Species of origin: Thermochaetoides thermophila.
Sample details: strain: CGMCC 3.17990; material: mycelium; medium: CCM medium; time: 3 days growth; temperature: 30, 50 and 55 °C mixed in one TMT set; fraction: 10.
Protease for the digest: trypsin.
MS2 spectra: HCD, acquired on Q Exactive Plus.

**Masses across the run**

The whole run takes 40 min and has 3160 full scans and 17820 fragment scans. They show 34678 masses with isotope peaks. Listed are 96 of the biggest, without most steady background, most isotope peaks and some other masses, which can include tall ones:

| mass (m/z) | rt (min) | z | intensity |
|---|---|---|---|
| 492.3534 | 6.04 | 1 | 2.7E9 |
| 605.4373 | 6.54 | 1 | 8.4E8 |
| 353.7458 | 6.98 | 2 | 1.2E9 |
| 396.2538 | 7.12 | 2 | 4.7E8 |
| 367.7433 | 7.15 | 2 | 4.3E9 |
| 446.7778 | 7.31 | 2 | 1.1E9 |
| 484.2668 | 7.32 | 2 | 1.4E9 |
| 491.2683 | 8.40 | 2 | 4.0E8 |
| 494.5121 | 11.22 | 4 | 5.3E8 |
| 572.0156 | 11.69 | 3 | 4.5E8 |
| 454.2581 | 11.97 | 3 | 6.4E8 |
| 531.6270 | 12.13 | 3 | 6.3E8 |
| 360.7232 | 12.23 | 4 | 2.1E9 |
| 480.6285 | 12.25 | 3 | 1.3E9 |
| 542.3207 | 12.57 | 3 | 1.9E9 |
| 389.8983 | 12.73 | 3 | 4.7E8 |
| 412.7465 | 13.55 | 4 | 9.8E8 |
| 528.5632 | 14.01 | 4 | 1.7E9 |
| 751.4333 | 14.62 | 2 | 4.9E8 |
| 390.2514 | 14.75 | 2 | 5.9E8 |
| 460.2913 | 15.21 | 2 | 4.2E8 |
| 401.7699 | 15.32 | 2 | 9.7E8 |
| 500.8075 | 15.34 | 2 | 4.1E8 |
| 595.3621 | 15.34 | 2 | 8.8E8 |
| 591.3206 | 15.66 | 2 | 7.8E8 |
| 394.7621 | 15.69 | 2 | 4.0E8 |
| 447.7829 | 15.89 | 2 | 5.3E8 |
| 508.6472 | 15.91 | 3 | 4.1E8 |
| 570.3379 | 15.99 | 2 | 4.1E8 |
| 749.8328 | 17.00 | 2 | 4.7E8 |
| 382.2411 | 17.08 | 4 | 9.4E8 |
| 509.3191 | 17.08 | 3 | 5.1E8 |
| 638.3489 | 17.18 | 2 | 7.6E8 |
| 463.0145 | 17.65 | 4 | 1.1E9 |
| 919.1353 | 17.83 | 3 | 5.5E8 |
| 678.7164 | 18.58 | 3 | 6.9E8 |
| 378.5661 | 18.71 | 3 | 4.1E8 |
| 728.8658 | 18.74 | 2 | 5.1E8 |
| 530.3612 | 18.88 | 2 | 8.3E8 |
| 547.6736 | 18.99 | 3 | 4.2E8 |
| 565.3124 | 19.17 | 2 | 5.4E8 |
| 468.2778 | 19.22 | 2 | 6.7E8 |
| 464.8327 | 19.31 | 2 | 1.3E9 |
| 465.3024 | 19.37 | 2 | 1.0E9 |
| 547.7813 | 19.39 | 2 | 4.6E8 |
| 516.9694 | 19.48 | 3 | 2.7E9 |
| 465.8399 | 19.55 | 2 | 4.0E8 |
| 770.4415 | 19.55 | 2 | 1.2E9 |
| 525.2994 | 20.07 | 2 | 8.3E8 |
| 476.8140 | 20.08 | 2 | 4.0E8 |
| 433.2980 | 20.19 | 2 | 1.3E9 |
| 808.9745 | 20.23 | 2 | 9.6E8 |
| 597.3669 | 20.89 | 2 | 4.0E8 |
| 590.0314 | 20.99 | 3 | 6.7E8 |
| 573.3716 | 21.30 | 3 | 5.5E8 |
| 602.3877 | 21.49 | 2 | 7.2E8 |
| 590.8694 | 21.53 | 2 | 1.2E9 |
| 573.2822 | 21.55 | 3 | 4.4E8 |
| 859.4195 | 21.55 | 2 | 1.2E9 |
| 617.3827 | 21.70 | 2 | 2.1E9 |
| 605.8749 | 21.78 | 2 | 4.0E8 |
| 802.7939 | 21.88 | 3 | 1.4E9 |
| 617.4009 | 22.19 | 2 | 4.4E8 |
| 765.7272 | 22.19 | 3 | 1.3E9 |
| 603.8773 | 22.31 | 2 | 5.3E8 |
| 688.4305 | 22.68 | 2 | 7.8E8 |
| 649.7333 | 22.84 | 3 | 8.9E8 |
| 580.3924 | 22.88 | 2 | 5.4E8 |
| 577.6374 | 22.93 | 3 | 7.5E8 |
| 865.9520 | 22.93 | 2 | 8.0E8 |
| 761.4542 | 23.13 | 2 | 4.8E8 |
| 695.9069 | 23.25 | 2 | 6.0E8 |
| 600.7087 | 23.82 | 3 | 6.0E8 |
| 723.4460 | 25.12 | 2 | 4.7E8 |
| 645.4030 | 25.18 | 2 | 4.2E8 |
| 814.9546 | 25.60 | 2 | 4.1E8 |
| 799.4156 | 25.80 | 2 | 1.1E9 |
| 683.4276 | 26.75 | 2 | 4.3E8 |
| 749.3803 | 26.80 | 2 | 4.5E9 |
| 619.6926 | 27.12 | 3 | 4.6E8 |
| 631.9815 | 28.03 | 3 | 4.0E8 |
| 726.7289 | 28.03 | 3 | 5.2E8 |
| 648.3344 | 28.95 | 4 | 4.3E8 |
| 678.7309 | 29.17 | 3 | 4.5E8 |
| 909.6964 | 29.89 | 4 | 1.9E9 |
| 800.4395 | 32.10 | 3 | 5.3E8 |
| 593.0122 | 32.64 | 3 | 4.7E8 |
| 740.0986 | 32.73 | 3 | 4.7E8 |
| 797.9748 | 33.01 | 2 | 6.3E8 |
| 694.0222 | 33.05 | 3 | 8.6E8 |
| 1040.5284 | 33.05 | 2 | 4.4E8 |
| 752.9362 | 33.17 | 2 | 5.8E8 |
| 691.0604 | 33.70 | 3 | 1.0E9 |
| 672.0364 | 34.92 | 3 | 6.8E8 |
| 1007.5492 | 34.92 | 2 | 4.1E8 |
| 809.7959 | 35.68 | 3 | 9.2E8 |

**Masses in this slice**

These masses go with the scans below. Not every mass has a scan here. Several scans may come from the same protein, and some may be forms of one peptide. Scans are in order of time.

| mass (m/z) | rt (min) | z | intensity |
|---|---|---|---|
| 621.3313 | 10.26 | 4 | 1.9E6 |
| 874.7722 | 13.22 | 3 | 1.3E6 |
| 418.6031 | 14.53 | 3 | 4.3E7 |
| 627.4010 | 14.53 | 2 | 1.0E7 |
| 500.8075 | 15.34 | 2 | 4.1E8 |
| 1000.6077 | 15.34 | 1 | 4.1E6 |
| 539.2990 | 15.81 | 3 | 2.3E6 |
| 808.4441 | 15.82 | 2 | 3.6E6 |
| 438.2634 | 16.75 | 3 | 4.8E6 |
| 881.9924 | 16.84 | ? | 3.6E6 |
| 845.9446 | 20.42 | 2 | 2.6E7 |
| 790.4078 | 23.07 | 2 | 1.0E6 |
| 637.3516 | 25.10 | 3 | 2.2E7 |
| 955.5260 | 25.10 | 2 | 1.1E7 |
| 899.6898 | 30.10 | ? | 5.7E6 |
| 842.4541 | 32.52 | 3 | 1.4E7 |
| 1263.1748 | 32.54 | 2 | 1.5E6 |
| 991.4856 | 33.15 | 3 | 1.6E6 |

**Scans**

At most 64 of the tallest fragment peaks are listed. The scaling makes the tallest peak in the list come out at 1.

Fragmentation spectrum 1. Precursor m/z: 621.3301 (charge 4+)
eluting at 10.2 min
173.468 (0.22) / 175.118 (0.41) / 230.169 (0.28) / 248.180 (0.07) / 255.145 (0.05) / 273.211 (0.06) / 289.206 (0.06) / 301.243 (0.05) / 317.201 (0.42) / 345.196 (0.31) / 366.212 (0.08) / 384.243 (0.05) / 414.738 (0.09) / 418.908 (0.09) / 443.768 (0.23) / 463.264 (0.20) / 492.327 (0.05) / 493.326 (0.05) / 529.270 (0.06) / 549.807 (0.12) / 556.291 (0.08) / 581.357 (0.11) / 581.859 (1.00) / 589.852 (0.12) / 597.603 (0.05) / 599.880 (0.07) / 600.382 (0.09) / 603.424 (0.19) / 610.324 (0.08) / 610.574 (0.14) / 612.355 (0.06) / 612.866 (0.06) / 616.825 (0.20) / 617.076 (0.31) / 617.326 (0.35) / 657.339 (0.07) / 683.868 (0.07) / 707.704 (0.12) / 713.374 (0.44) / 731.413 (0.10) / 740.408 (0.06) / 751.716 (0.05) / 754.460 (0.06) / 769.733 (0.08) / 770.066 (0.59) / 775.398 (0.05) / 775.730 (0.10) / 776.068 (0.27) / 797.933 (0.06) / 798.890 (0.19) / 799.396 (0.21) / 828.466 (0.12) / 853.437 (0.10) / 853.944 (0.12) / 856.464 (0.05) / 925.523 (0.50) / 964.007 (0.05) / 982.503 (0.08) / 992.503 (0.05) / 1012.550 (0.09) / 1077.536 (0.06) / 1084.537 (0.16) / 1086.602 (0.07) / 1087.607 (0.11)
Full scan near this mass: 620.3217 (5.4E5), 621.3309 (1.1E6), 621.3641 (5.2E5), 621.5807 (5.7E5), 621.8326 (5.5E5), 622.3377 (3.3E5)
Call: (tmt)-DPNTNTNLERPDK(tmt)PAADR
Estimated confidence: 99%
Alternatives: none
Annotation: 175.118 -> y1; 230.169 -> intact tag; 317.201 -> a1; 345.196 -> b1; 418.908 -> y9³⁺; 443.768 -> y6²⁺; 529.270 -> y5; 549.807 -> y8²⁺; 556.291 -> b3; 616.825 -> parent-H2O⁴⁺; 617.076 -> parent-NH3⁴⁺; 617.326 -> parent-NH3⁴⁺ 13C; 657.339 -> b4; 683.868 -> y10-NH3²⁺; 713.374 -> y17³⁺; 740.408 -> y11-NH3²⁺; 770.066 -> b17³⁺; 798.890 -> b12²⁺; 799.396 -> b12²⁺ 13C; 856.464 -> y13²⁺; 964.007 -> y15²⁺

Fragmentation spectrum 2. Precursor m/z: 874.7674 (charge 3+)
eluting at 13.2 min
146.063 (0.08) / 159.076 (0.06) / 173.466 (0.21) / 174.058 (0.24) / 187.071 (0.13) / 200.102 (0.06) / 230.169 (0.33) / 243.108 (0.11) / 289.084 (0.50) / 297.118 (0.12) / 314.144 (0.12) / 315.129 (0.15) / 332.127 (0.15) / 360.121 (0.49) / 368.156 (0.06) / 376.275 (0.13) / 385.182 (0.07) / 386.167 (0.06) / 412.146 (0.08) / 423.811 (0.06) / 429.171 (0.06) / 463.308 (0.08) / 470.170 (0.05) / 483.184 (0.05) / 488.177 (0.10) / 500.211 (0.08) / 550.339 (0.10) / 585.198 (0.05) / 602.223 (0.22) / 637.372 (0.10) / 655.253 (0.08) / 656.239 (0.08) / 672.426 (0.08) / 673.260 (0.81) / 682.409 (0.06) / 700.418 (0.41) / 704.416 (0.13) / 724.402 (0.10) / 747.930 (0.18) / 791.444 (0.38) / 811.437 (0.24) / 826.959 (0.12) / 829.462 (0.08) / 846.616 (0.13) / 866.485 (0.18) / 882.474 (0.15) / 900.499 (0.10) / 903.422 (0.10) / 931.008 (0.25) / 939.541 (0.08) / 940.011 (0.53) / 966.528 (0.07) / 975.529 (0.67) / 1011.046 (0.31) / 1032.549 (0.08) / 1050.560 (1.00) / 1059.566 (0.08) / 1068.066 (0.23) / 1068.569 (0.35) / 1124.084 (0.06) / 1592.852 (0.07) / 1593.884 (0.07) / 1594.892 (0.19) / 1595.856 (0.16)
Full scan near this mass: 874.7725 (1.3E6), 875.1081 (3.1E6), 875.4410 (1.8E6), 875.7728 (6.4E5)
Call: (ac)-MDAQNAAEPASSK(tmt)PAASSSSSK(tmt)
Estimated confidence: 90%
Alternatives: none
Annotation: 146.063 -> a1; 159.076 -> int. AS; 174.058 -> b1; 187.071 -> int. DA; 200.102 -> int. AQ; 230.169 -> intact tag; 243.108 -> int. QN; 289.084 -> b2; 314.144 -> int. AQN; 315.129 -> int. DAQ; 332.127 -> a3; 360.121 -> b3; 376.275 -> y1; 385.182 -> int. AQNA; 386.167 -> int. NAAE; 429.171 -> int. DAQN; 463.308 -> y2; 470.170 -> b4-H2O; 488.177 -> b4; 550.339 -> y3; 585.198 -> b5-NH3; 602.223 -> b5; 637.372 -> y4; 655.253 -> b6-H2O; 656.239 -> b6-NH3; 673.260 -> b6; 700.418 -> int. PASSK(tmt); 704.416 -> y10²⁺; 724.402 -> y5; 747.930 -> y11²⁺; 791.444 -> y12²⁺; 811.437 -> y6; 826.959 -> y13²⁺; 866.485 -> y14-H2O²⁺; 882.474 -> y7; 931.008 -> y15-H2O²⁺; 940.011 -> y15²⁺; 966.528 -> y16-H2O²⁺; 975.529 -> y16²⁺; 1011.046 -> y17²⁺; 1032.549 -> y9-H2O; 1050.560 -> y9; 1068.066 -> y18²⁺; 1068.569 -> y18²⁺ 13C

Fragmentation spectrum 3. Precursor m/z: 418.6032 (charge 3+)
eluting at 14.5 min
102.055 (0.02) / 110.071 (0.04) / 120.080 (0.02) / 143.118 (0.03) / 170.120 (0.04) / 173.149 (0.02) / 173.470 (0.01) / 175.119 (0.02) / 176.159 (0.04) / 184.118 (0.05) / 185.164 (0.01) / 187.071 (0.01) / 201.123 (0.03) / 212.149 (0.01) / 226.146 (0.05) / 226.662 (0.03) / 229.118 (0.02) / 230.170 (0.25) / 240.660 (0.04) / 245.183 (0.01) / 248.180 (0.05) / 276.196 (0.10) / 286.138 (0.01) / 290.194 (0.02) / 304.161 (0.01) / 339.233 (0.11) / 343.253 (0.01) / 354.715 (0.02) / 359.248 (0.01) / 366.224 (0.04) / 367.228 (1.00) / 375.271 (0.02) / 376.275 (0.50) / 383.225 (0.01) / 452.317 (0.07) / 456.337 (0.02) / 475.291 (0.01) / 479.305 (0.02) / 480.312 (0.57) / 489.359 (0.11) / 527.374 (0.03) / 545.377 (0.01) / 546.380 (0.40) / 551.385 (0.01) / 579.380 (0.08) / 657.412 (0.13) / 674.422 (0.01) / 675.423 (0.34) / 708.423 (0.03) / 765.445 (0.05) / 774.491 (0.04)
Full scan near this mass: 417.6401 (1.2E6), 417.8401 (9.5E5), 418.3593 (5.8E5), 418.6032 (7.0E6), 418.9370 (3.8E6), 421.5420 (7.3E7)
Call: (tmt)-HIVEGLK(tmt)
Estimated confidence: 99%
Alternatives: none
Annotation: 102.055 -> imm E; 110.071 -> imm H; 184.118 -> b1²⁺; 187.071 -> int. EG; 201.123 -> int. VE-CO; 229.118 -> int. VE; 230.170 -> intact tag; 240.660 -> b2²⁺; 245.183 -> y2²⁺; 286.138 -> int. VEG; 290.194 -> b3²⁺; 339.233 -> a1; 354.715 -> b4²⁺; 359.248 -> y1-NH3; 367.228 -> b1; 376.275 -> y1; 383.225 -> b5²⁺; 452.317 -> a2; 480.312 -> b2; 489.359 -> y2; 546.380 -> y3; 551.385 -> a3; 579.380 -> b3; 657.412 -> y4-H2O; 675.423 -> y4; 708.423 -> b4; 765.445 -> b5; 774.491 -> y5

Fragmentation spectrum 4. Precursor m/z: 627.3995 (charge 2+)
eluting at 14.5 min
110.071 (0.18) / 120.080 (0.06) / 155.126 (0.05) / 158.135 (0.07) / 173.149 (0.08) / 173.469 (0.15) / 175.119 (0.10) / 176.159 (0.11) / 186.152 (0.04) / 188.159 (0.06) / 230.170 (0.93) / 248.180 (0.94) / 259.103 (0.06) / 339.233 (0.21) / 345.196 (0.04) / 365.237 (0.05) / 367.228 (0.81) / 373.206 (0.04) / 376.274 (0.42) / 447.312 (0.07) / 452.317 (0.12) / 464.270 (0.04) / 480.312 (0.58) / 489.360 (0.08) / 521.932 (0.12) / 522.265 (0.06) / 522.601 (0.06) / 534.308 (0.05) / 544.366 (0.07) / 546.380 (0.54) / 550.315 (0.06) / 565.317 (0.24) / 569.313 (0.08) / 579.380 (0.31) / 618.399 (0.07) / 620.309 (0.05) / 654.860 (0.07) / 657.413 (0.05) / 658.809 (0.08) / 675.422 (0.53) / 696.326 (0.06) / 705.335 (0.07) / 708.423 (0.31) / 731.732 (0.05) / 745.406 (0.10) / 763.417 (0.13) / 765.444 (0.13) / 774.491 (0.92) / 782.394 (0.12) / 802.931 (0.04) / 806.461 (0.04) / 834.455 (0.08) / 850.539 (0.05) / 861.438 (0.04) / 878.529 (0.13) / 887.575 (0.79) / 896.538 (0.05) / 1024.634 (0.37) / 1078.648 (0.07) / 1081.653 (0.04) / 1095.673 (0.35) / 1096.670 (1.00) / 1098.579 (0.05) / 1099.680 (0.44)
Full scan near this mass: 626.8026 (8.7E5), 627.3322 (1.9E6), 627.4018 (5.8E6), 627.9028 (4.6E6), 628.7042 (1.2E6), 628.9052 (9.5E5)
Same neutral mass as scan 3, in a different charge state and at about the same time. Shared peaks include that scan's b3, b4, b5, y1, y2, y3, y4 and y5.
Call: (tmt)-HIVEGLK(tmt)
Estimated confidence: 99%
Alternatives: none
Annotation: 110.071 -> imm H; 230.170 -> intact tag; 339.233 -> a1; 367.228 -> b1; 376.274 -> y1; 452.317 -> a2; 480.312 -> b2; 489.360 -> y2; 546.380 -> y3; 579.380 -> b3; 618.399 -> parent-H2O²⁺; 657.413 -> y4-H2O; 675.422 -> y4; 708.423 -> b4; 765.444 -> b5; 774.491 -> y5; 878.529 -> b6; 887.575 -> y6

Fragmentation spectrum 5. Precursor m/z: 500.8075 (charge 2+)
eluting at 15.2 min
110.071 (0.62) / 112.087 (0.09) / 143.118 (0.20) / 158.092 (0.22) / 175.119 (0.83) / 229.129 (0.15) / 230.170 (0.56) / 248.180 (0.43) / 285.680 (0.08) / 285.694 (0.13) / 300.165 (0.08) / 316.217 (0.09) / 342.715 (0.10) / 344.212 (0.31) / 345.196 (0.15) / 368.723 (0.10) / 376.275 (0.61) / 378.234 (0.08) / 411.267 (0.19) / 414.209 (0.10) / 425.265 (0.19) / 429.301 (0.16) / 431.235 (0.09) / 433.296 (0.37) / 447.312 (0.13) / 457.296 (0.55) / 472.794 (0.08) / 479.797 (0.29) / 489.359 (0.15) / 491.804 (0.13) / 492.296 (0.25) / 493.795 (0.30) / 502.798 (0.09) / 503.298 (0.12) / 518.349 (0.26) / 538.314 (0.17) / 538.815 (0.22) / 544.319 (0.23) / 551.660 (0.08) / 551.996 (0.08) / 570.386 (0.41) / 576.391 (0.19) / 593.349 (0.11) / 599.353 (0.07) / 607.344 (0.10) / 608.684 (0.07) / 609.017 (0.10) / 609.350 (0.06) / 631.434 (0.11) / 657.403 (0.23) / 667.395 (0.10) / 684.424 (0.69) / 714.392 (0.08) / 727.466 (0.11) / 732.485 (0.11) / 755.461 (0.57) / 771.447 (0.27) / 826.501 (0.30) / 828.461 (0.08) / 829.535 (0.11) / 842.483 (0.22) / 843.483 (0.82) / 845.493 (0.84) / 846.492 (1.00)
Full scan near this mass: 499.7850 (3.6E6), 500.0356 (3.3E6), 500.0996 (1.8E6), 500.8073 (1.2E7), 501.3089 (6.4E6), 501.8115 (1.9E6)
Call: (tmt)-NILNAAR
Estimated confidence: 99%
Alternatives: none
Annotation: 112.087 -> imm R-NH3; 158.092 -> y1-NH3; 175.119 -> y1; 229.129 -> y2-NH3; 230.170 -> intact tag; 300.165 -> y3-NH3; 316.217 -> a1; 344.212 -> b1; 414.209 -> y4-NH3; 429.301 -> a2; 431.235 -> y4; 457.296 -> b2; 491.804 -> parent-H2O²⁺; 492.296 -> parent-NH3²⁺; 544.319 -> y5; 570.386 -> b3; 657.403 -> y6; 667.395 -> b4-NH3; 684.424 -> b4; 727.466 -> a5; 755.461 -> b5; 826.501 -> b6

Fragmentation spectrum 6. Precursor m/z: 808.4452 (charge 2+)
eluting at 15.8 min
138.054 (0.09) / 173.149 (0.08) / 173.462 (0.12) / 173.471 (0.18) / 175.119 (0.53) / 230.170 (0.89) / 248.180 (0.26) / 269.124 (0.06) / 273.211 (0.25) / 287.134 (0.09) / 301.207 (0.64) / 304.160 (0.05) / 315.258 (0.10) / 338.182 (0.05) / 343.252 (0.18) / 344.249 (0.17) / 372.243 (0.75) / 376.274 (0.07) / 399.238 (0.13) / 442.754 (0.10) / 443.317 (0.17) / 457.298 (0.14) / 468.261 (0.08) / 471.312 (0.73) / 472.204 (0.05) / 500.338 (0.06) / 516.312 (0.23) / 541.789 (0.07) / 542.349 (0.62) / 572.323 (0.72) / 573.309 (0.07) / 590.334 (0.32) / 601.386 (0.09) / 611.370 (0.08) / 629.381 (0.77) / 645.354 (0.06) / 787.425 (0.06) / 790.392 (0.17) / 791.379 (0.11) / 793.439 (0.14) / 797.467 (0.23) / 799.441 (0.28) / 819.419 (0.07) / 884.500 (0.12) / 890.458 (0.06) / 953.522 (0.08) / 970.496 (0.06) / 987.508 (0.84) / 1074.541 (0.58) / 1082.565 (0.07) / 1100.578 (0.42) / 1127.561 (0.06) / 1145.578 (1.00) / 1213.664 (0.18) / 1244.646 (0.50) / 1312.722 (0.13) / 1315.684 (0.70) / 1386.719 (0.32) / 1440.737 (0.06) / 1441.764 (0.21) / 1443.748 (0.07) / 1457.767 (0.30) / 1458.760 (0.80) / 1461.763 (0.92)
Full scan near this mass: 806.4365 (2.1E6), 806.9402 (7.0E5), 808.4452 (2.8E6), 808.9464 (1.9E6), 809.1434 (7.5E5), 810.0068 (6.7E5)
Call: (tmt)-AAVASPASSELVER
Estimated confidence: 99%
Alternatives: none
Annotation: 175.119 -> y1; 230.170 -> intact tag; 273.211 -> a1; 287.134 -> y2-NH3; 301.207 -> b1; 304.160 -> y2; 344.249 -> a2; 372.243 -> b2; 443.317 -> a3; 471.312 -> b3; 472.204 -> int. PASSE; 516.312 -> y4; 542.349 -> b4; 601.386 -> a5; 611.370 -> b5-H2O; 629.381 -> b5; 645.354 -> y5; 797.467 -> b7; 799.441 -> parent-H2O²⁺; 819.419 -> y7; 884.500 -> b8; 890.458 -> y8; 953.522 -> b9-H2O; 987.508 -> y9; 1074.541 -> y10; 1082.565 -> b10-H2O; 1100.578 -> b10; 1127.561 -> y11-H2O; 1145.578 -> y11; 1213.664 -> b11; 1244.646 -> y12; 1312.722 -> b12; 1315.684 -> y13; 1441.764 -> b13

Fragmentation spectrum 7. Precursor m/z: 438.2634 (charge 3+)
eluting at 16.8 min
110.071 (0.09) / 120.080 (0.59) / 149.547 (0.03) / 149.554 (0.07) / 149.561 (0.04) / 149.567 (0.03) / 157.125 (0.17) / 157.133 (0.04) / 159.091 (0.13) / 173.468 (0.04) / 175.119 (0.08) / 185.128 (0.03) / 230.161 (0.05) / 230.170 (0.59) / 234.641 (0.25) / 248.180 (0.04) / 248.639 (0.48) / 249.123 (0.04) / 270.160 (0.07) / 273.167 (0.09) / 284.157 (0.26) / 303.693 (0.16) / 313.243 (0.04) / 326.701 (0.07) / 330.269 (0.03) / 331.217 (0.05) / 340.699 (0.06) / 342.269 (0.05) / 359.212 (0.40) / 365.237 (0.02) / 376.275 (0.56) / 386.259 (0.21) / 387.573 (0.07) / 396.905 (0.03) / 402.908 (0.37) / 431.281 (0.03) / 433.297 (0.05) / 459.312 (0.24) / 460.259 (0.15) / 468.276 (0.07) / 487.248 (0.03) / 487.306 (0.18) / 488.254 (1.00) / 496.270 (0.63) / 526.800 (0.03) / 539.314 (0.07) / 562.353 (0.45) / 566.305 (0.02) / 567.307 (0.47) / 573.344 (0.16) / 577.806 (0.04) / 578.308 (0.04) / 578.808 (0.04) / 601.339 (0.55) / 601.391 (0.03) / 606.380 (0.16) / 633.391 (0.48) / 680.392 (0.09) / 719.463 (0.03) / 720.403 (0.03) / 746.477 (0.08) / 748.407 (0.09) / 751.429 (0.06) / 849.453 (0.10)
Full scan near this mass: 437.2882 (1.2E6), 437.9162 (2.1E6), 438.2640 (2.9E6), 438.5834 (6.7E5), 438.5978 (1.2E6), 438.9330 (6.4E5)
Call: (tmt)-EHALAWK(tmt)
Estimated confidence: 99%
Alternatives: none
Annotation: 110.071 -> imm H; 157.133 -> int. AL-CO; 159.091 -> imm W; 185.128 -> int. AL; 230.170 -> intact tag; 248.639 -> b2²⁺; 273.167 -> y2-NH3²⁺; 284.157 -> b3²⁺; 331.217 -> a1; 340.699 -> b4²⁺; 359.212 -> b1; 376.275 -> y1; 468.276 -> a2; 496.270 -> b2; 539.314 -> a3; 562.353 -> y2; 567.307 -> b3; 633.391 -> y3; 680.392 -> b4; 746.477 -> y4; 751.429 -> b5

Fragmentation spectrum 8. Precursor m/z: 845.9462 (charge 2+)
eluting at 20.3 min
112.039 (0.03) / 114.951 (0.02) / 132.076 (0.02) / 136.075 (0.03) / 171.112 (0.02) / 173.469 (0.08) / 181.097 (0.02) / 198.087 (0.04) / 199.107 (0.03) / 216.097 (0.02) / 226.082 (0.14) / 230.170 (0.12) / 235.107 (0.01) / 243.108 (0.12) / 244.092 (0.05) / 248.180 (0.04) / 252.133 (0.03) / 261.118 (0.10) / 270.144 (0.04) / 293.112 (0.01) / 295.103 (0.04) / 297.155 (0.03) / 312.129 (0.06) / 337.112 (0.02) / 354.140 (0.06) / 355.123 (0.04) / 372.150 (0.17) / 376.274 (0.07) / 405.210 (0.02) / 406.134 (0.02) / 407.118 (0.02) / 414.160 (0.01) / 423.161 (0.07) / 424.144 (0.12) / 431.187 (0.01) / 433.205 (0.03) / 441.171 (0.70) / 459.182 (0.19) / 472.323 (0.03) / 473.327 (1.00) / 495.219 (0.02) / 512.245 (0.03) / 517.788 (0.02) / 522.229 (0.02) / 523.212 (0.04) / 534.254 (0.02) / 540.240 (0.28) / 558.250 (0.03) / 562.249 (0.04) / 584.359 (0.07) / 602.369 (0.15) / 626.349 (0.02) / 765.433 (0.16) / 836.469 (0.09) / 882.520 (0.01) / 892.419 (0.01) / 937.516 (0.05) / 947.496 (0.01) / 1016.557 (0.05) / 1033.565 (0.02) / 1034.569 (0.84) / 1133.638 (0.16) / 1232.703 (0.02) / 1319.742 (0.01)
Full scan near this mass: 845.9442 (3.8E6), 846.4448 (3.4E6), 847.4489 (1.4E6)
Call: (ac)-SNQSVVPTAYEPK(tmt)
Estimated confidence: 99%
Alternatives: none
Annotation: 136.075 -> imm Y; 171.112 -> int. PT-CO; 181.097 -> int. PT-H2O; 199.107 -> int. PT; 216.097 -> a2; 226.082 -> b2-H2O; 230.170 -> intact tag; 235.107 -> int. AY; 243.108 -> int. NQ; 244.092 -> b2; 252.133 -> int. PTA-H2O; 270.144 -> int. PTA; 293.112 -> int. YE; 354.140 -> b3-H2O; 355.123 -> b3-NH3; 372.150 -> b3; 376.274 -> y1; 431.187 -> a4; 433.205 -> int. PTAY; 441.171 -> b4-H2O; 459.182 -> b4; 473.327 -> y2; 517.788 -> y7²⁺; 540.240 -> b5-H2O; 558.250 -> b5; 562.249 -> int. PTAYE; 584.359 -> y3-H2O; 602.369 -> y3; 765.433 -> y4; 836.469 -> y5; 937.516 -> y6; 1016.557 -> y7-H2O; 1034.569 -> y7; 1133.638 -> y8; 1232.703 -> y9; 1319.742 -> y10

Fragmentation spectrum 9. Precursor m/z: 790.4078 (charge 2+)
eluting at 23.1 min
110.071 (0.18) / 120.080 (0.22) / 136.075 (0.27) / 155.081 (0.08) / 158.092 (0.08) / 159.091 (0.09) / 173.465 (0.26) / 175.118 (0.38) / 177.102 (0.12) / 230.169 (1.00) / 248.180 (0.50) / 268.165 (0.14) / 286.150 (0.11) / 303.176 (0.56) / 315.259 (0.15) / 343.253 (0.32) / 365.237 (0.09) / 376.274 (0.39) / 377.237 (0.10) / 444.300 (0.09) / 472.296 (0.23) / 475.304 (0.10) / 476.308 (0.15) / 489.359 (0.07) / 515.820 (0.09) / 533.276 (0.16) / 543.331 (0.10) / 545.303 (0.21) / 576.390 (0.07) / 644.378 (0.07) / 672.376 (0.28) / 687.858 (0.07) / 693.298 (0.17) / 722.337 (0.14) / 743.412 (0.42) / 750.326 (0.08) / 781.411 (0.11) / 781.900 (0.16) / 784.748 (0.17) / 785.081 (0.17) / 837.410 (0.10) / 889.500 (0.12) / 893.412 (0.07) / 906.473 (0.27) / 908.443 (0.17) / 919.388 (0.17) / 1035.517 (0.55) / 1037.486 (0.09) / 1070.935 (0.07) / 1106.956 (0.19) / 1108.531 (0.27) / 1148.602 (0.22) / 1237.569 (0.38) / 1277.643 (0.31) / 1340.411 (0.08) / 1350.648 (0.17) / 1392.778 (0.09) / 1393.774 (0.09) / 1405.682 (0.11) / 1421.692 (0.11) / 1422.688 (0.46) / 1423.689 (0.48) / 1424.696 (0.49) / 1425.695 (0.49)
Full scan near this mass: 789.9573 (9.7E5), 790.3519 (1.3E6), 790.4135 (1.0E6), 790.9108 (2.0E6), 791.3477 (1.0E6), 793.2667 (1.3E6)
Call: (tmt)-LEAEAYELEQR
Estimated confidence: 99%
Alternatives: none
Annotation: 136.075 -> imm Y; 158.092 -> y1-NH3; 175.118 -> y1; 230.169 -> intact tag; 286.150 -> y2-NH3; 303.176 -> y2; 315.259 -> a1; 343.253 -> b1; 444.300 -> a2; 472.296 -> b2; 543.331 -> b3; 545.303 -> y4; 644.378 -> a4; 672.376 -> b4; 743.412 -> b5; 781.411 -> parent-H2O²⁺; 781.900 -> parent-NH3²⁺; 837.410 -> y6; 906.473 -> b6; 908.443 -> y7; 1035.517 -> b7; 1037.486 -> y8; 1108.531 -> y9; 1148.602 -> b8; 1237.569 -> y10; 1277.643 -> b9

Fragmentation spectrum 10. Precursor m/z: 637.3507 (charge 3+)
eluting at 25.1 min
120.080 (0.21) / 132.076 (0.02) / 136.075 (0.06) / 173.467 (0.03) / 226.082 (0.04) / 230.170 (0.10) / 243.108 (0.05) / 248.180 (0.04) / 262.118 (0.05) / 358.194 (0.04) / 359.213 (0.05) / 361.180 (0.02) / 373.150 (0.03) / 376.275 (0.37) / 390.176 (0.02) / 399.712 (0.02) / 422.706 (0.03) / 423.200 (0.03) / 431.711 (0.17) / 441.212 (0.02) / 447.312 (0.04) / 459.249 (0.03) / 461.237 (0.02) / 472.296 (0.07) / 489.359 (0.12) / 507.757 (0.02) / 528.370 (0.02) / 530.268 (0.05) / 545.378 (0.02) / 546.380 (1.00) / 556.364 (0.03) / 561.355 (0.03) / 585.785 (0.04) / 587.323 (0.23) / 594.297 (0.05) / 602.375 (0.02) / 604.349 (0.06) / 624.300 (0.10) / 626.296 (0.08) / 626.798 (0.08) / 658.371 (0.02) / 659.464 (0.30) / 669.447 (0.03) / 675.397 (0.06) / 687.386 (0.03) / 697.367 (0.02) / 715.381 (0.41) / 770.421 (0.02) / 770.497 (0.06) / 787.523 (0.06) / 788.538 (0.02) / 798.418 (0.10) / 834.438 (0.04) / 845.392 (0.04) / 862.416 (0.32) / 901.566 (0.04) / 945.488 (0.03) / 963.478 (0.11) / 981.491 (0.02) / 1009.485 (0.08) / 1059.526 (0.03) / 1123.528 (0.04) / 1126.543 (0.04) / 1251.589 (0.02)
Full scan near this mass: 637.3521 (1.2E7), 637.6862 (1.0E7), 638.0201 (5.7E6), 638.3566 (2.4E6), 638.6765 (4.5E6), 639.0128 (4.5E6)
Call: (tmt)-EIDQM(ox)FNQIGIK(tmt)
Estimated confidence: 99%
Alternatives: none
Annotation: 120.080 -> imm F; 230.170 -> intact tag; 243.108 -> int. NQ; 262.118 -> int. FN; 359.213 -> b1; 376.275 -> y1; 390.176 -> int. FNQ; 472.296 -> b2; 489.359 -> y2; 528.370 -> y3-H2O; 546.380 -> y3; 587.323 -> b3; 659.464 -> y4; 687.386 -> a4; 697.367 -> b4-H2O; 715.381 -> b4; 770.497 -> y5-NH3; 787.523 -> y5; 798.418 -> b5-CH4SO; 845.392 -> b5-NH3; 862.416 -> b5; 901.566 -> y6; 945.488 -> b6-CH4SO; 981.491 -> a6; 1009.485 -> b6; 1059.526 -> b7-CH4SO; 1123.528 -> b7; 1251.589 -> b8

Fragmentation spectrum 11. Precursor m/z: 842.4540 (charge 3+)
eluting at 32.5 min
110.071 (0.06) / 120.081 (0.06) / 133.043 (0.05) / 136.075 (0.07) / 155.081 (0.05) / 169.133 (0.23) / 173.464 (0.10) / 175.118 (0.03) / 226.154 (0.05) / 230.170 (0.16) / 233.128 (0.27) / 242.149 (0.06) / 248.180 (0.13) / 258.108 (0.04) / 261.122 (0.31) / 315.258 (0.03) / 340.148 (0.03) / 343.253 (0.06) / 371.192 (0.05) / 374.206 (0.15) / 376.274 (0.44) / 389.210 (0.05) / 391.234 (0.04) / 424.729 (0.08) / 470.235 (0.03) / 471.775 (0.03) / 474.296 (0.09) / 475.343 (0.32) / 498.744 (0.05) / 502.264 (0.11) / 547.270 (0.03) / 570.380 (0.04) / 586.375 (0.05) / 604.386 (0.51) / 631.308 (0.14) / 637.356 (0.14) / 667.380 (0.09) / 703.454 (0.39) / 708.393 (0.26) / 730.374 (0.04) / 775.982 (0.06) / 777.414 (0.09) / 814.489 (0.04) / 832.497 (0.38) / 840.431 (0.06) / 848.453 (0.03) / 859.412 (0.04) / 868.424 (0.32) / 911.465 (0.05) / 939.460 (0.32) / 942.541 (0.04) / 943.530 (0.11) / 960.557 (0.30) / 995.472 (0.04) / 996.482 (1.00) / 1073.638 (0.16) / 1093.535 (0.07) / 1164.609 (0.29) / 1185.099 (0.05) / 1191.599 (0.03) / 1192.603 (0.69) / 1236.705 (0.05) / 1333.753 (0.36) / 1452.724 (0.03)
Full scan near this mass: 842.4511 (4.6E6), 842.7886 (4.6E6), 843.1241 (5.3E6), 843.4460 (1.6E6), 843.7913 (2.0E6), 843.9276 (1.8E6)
Call: (tmt)-IMYAC(cam)AGPVPYLQEVEVK(tmt)
Estimated confidence: 99%
Alternatives: none
Annotation: 133.043 -> imm C(cam); 136.075 -> imm Y; 155.081 -> int. GP; 230.170 -> intact tag; 233.128 -> int. PY-CO; 242.149 -> int. LQ; 258.108 -> int. QE; 261.122 -> int. PY; 315.258 -> a1; 343.253 -> b1; 371.192 -> int. LQE; 374.206 -> int. PYL; 376.274 -> y1; 471.775 -> y6-H2O²⁺; 474.296 -> b2; 475.343 -> y2; 502.264 -> int. PYLQ; 586.375 -> y3-H2O; 604.386 -> y3; 631.308 -> int. PYLQE; 637.356 -> b3; 667.380 -> y9²⁺; 703.454 -> y4; 708.393 -> b4; 730.374 -> int. PYLQEV; 814.489 -> y5-H2O; 832.497 -> y5; 840.431 -> a5; 868.424 -> b5; 911.465 -> a6; 939.460 -> b6; 942.541 -> y6-H2O; 943.530 -> y6-NH3; 960.557 -> y6; 996.482 -> b7; 1073.638 -> y7; 1093.535 -> b8; 1164.609 -> a9; 1192.603 -> b9; 1236.705 -> y8; 1333.753 -> y9; 1452.724 -> b11

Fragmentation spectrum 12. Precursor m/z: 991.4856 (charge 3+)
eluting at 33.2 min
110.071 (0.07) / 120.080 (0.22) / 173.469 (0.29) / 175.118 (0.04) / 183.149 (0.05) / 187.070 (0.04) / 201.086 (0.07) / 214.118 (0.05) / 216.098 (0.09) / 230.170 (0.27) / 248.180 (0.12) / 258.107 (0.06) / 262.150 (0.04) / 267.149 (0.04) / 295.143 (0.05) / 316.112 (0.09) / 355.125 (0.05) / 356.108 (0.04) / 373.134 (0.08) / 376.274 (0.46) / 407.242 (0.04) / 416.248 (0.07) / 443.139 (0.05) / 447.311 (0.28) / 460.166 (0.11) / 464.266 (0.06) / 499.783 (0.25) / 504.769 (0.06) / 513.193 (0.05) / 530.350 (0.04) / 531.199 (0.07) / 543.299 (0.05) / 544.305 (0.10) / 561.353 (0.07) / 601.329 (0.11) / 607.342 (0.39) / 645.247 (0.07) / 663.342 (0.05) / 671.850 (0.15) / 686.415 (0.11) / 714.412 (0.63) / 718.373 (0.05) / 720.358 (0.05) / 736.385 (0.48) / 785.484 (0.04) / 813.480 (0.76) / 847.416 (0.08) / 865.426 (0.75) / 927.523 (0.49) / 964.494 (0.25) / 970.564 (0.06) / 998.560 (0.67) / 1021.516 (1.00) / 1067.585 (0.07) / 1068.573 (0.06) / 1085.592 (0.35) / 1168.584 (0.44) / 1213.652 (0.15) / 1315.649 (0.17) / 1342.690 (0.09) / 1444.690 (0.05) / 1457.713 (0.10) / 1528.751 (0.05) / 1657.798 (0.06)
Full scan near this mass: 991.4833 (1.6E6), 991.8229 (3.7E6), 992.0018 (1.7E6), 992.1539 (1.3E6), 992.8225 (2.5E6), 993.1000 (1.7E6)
Call: (tmt)-WQGIVNASQEDAEFFGVEEC(cam)AK(tmt)
Estimated confidence: 99%
Alternatives: none
Annotation: 120.080 -> imm F; 187.070 -> int. DA; 201.086 -> int. AE; 214.118 -> int. VN; 216.098 -> int. SQ; 230.170 -> intact tag; 258.107 -> int. QE; 267.149 -> int. FF-CO; 295.143 -> int. FF; 316.112 -> int. EDA; 355.125 -> int. QED-H2O; 373.134 -> int. QED; 376.274 -> y1; 416.248 -> b1; 447.311 -> y2; 460.166 -> int. SQED; 544.305 -> b2; 601.329 -> b3; 607.342 -> y3; 686.415 -> a4; 714.412 -> b4; 718.373 -> y4-H2O; 736.385 -> y4; 785.484 -> a5; 813.480 -> b5; 847.416 -> y5-H2O; 865.426 -> y5; 927.523 -> b6; 964.494 -> y6; 970.564 -> a7; 998.560 -> b7; 1021.516 -> y7; 1067.585 -> b8-H2O; 1068.573 -> b8-NH3; 1085.592 -> b8; 1168.584 -> y8; 1213.652 -> b9; 1315.649 -> y9; 1342.690 -> b10; 1444.690 -> y10; 1457.713 -> b11; 1528.751 -> b12; 1657.798 -> b13

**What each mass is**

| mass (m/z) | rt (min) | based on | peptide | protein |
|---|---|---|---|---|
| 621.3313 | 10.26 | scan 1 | (tmt)-DPNTNTNLERPDK(tmt)PAADR | NAD-independent histone deacetylase-like protein (G0S5A6) |
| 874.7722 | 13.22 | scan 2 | (ac)-MDAQNAAEPASSK(tmt)PAASSSSSK(tmt) | NAD-independent histone deacetylase-like protein (G0S5A6) |
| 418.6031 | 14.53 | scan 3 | (tmt)-HIVEGLK(tmt) | NADP-dependent oxidoreductase domain-containing protein (G0SI00) |
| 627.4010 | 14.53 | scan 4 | (tmt)-HIVEGLK(tmt) | NADP-dependent oxidoreductase domain-containing protein (G0SI00) |
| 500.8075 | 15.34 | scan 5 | (tmt)-NILNAAR | ATP synthase subunit 4 (G0RZL3) |
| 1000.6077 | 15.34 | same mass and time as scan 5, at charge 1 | (tmt)-NILNAAR | ATP synthase subunit 4 (G0RZL3) |
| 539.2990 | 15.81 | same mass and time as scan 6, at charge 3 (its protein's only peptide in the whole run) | (tmt)-AAVASPASSELVER | Rhodanese domain-containing protein (G0SFT0) (rests on one peptide) |
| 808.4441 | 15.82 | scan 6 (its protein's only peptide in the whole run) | (tmt)-AAVASPASSELVER | Rhodanese domain-containing protein (G0SFT0) (rests on one peptide) |
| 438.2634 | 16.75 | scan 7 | (tmt)-EHALAWK(tmt) | Putative bifunctional purine biosynthetic protein (G0SHI9) |
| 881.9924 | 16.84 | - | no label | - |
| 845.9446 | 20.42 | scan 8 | (ac)-SNQSVVPTAYEPK(tmt) | NADP-dependent oxidoreductase domain-containing protein (G0SI00) |
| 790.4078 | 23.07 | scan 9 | (tmt)-LEAEAYELEQR | ATP synthase subunit 4 (G0RZL3) |
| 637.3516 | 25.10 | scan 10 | (tmt)-EIDQM(ox)FNQIGIK(tmt) | Succinate dehydrogenase [ubiquinone] flavoprotein subunit, mitochondrial (G0SCP6) |
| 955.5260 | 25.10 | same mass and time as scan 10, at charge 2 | (tmt)-EIDQM(ox)FNQIGIK(tmt) | Succinate dehydrogenase [ubiquinone] flavoprotein subunit, mitochondrial (G0SCP6) |
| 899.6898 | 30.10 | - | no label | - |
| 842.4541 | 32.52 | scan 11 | (tmt)-IMYAC(cam)AGPVPYLQEVEVK(tmt) | Putative bifunctional purine biosynthetic protein (G0SHI9) |
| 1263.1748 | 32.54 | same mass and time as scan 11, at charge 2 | (tmt)-IMYAC(cam)AGPVPYLQEVEVK(tmt) | Putative bifunctional purine biosynthetic protein (G0SHI9) |
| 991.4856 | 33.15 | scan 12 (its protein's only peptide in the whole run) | (tmt)-WQGIVNASQEDAEFFGVEEC(cam)AK(tmt) | NONE-like protein (G0RZZ7) (rests on one peptide) |

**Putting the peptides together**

- Scans 1 and 2: 2 peptides of NAD-independent histone deacetylase-like protein (CTHT_0024130, G0S5A6, Chaetomium thermophilum). These scans cover residues 1-22 and 204-221 of its 1730 residues.
- Scans 3, 4 and 8: 2 peptides of NADP-dependent oxidoreductase domain-containing protein (CTHT_0073980, G0SI00, Chaetomium thermophilum). These scans cover residues 2-14 and 116-122 of its 353 residues.
- Scans 5 and 9: 2 peptides of ATP synthase subunit 4 (CTHT_0003360, G0RZL3, Chaetomium thermophilum). These scans cover residues 126-132 and 169-179 of its 247 residues.
- Scans 7 and 11: 2 peptides of Putative bifunctional purine biosynthetic protein (CTHT_0070180, G0SHI9, Chaetomium thermophilum). These scans cover residues 14-20 and 313-330 of its 786 residues.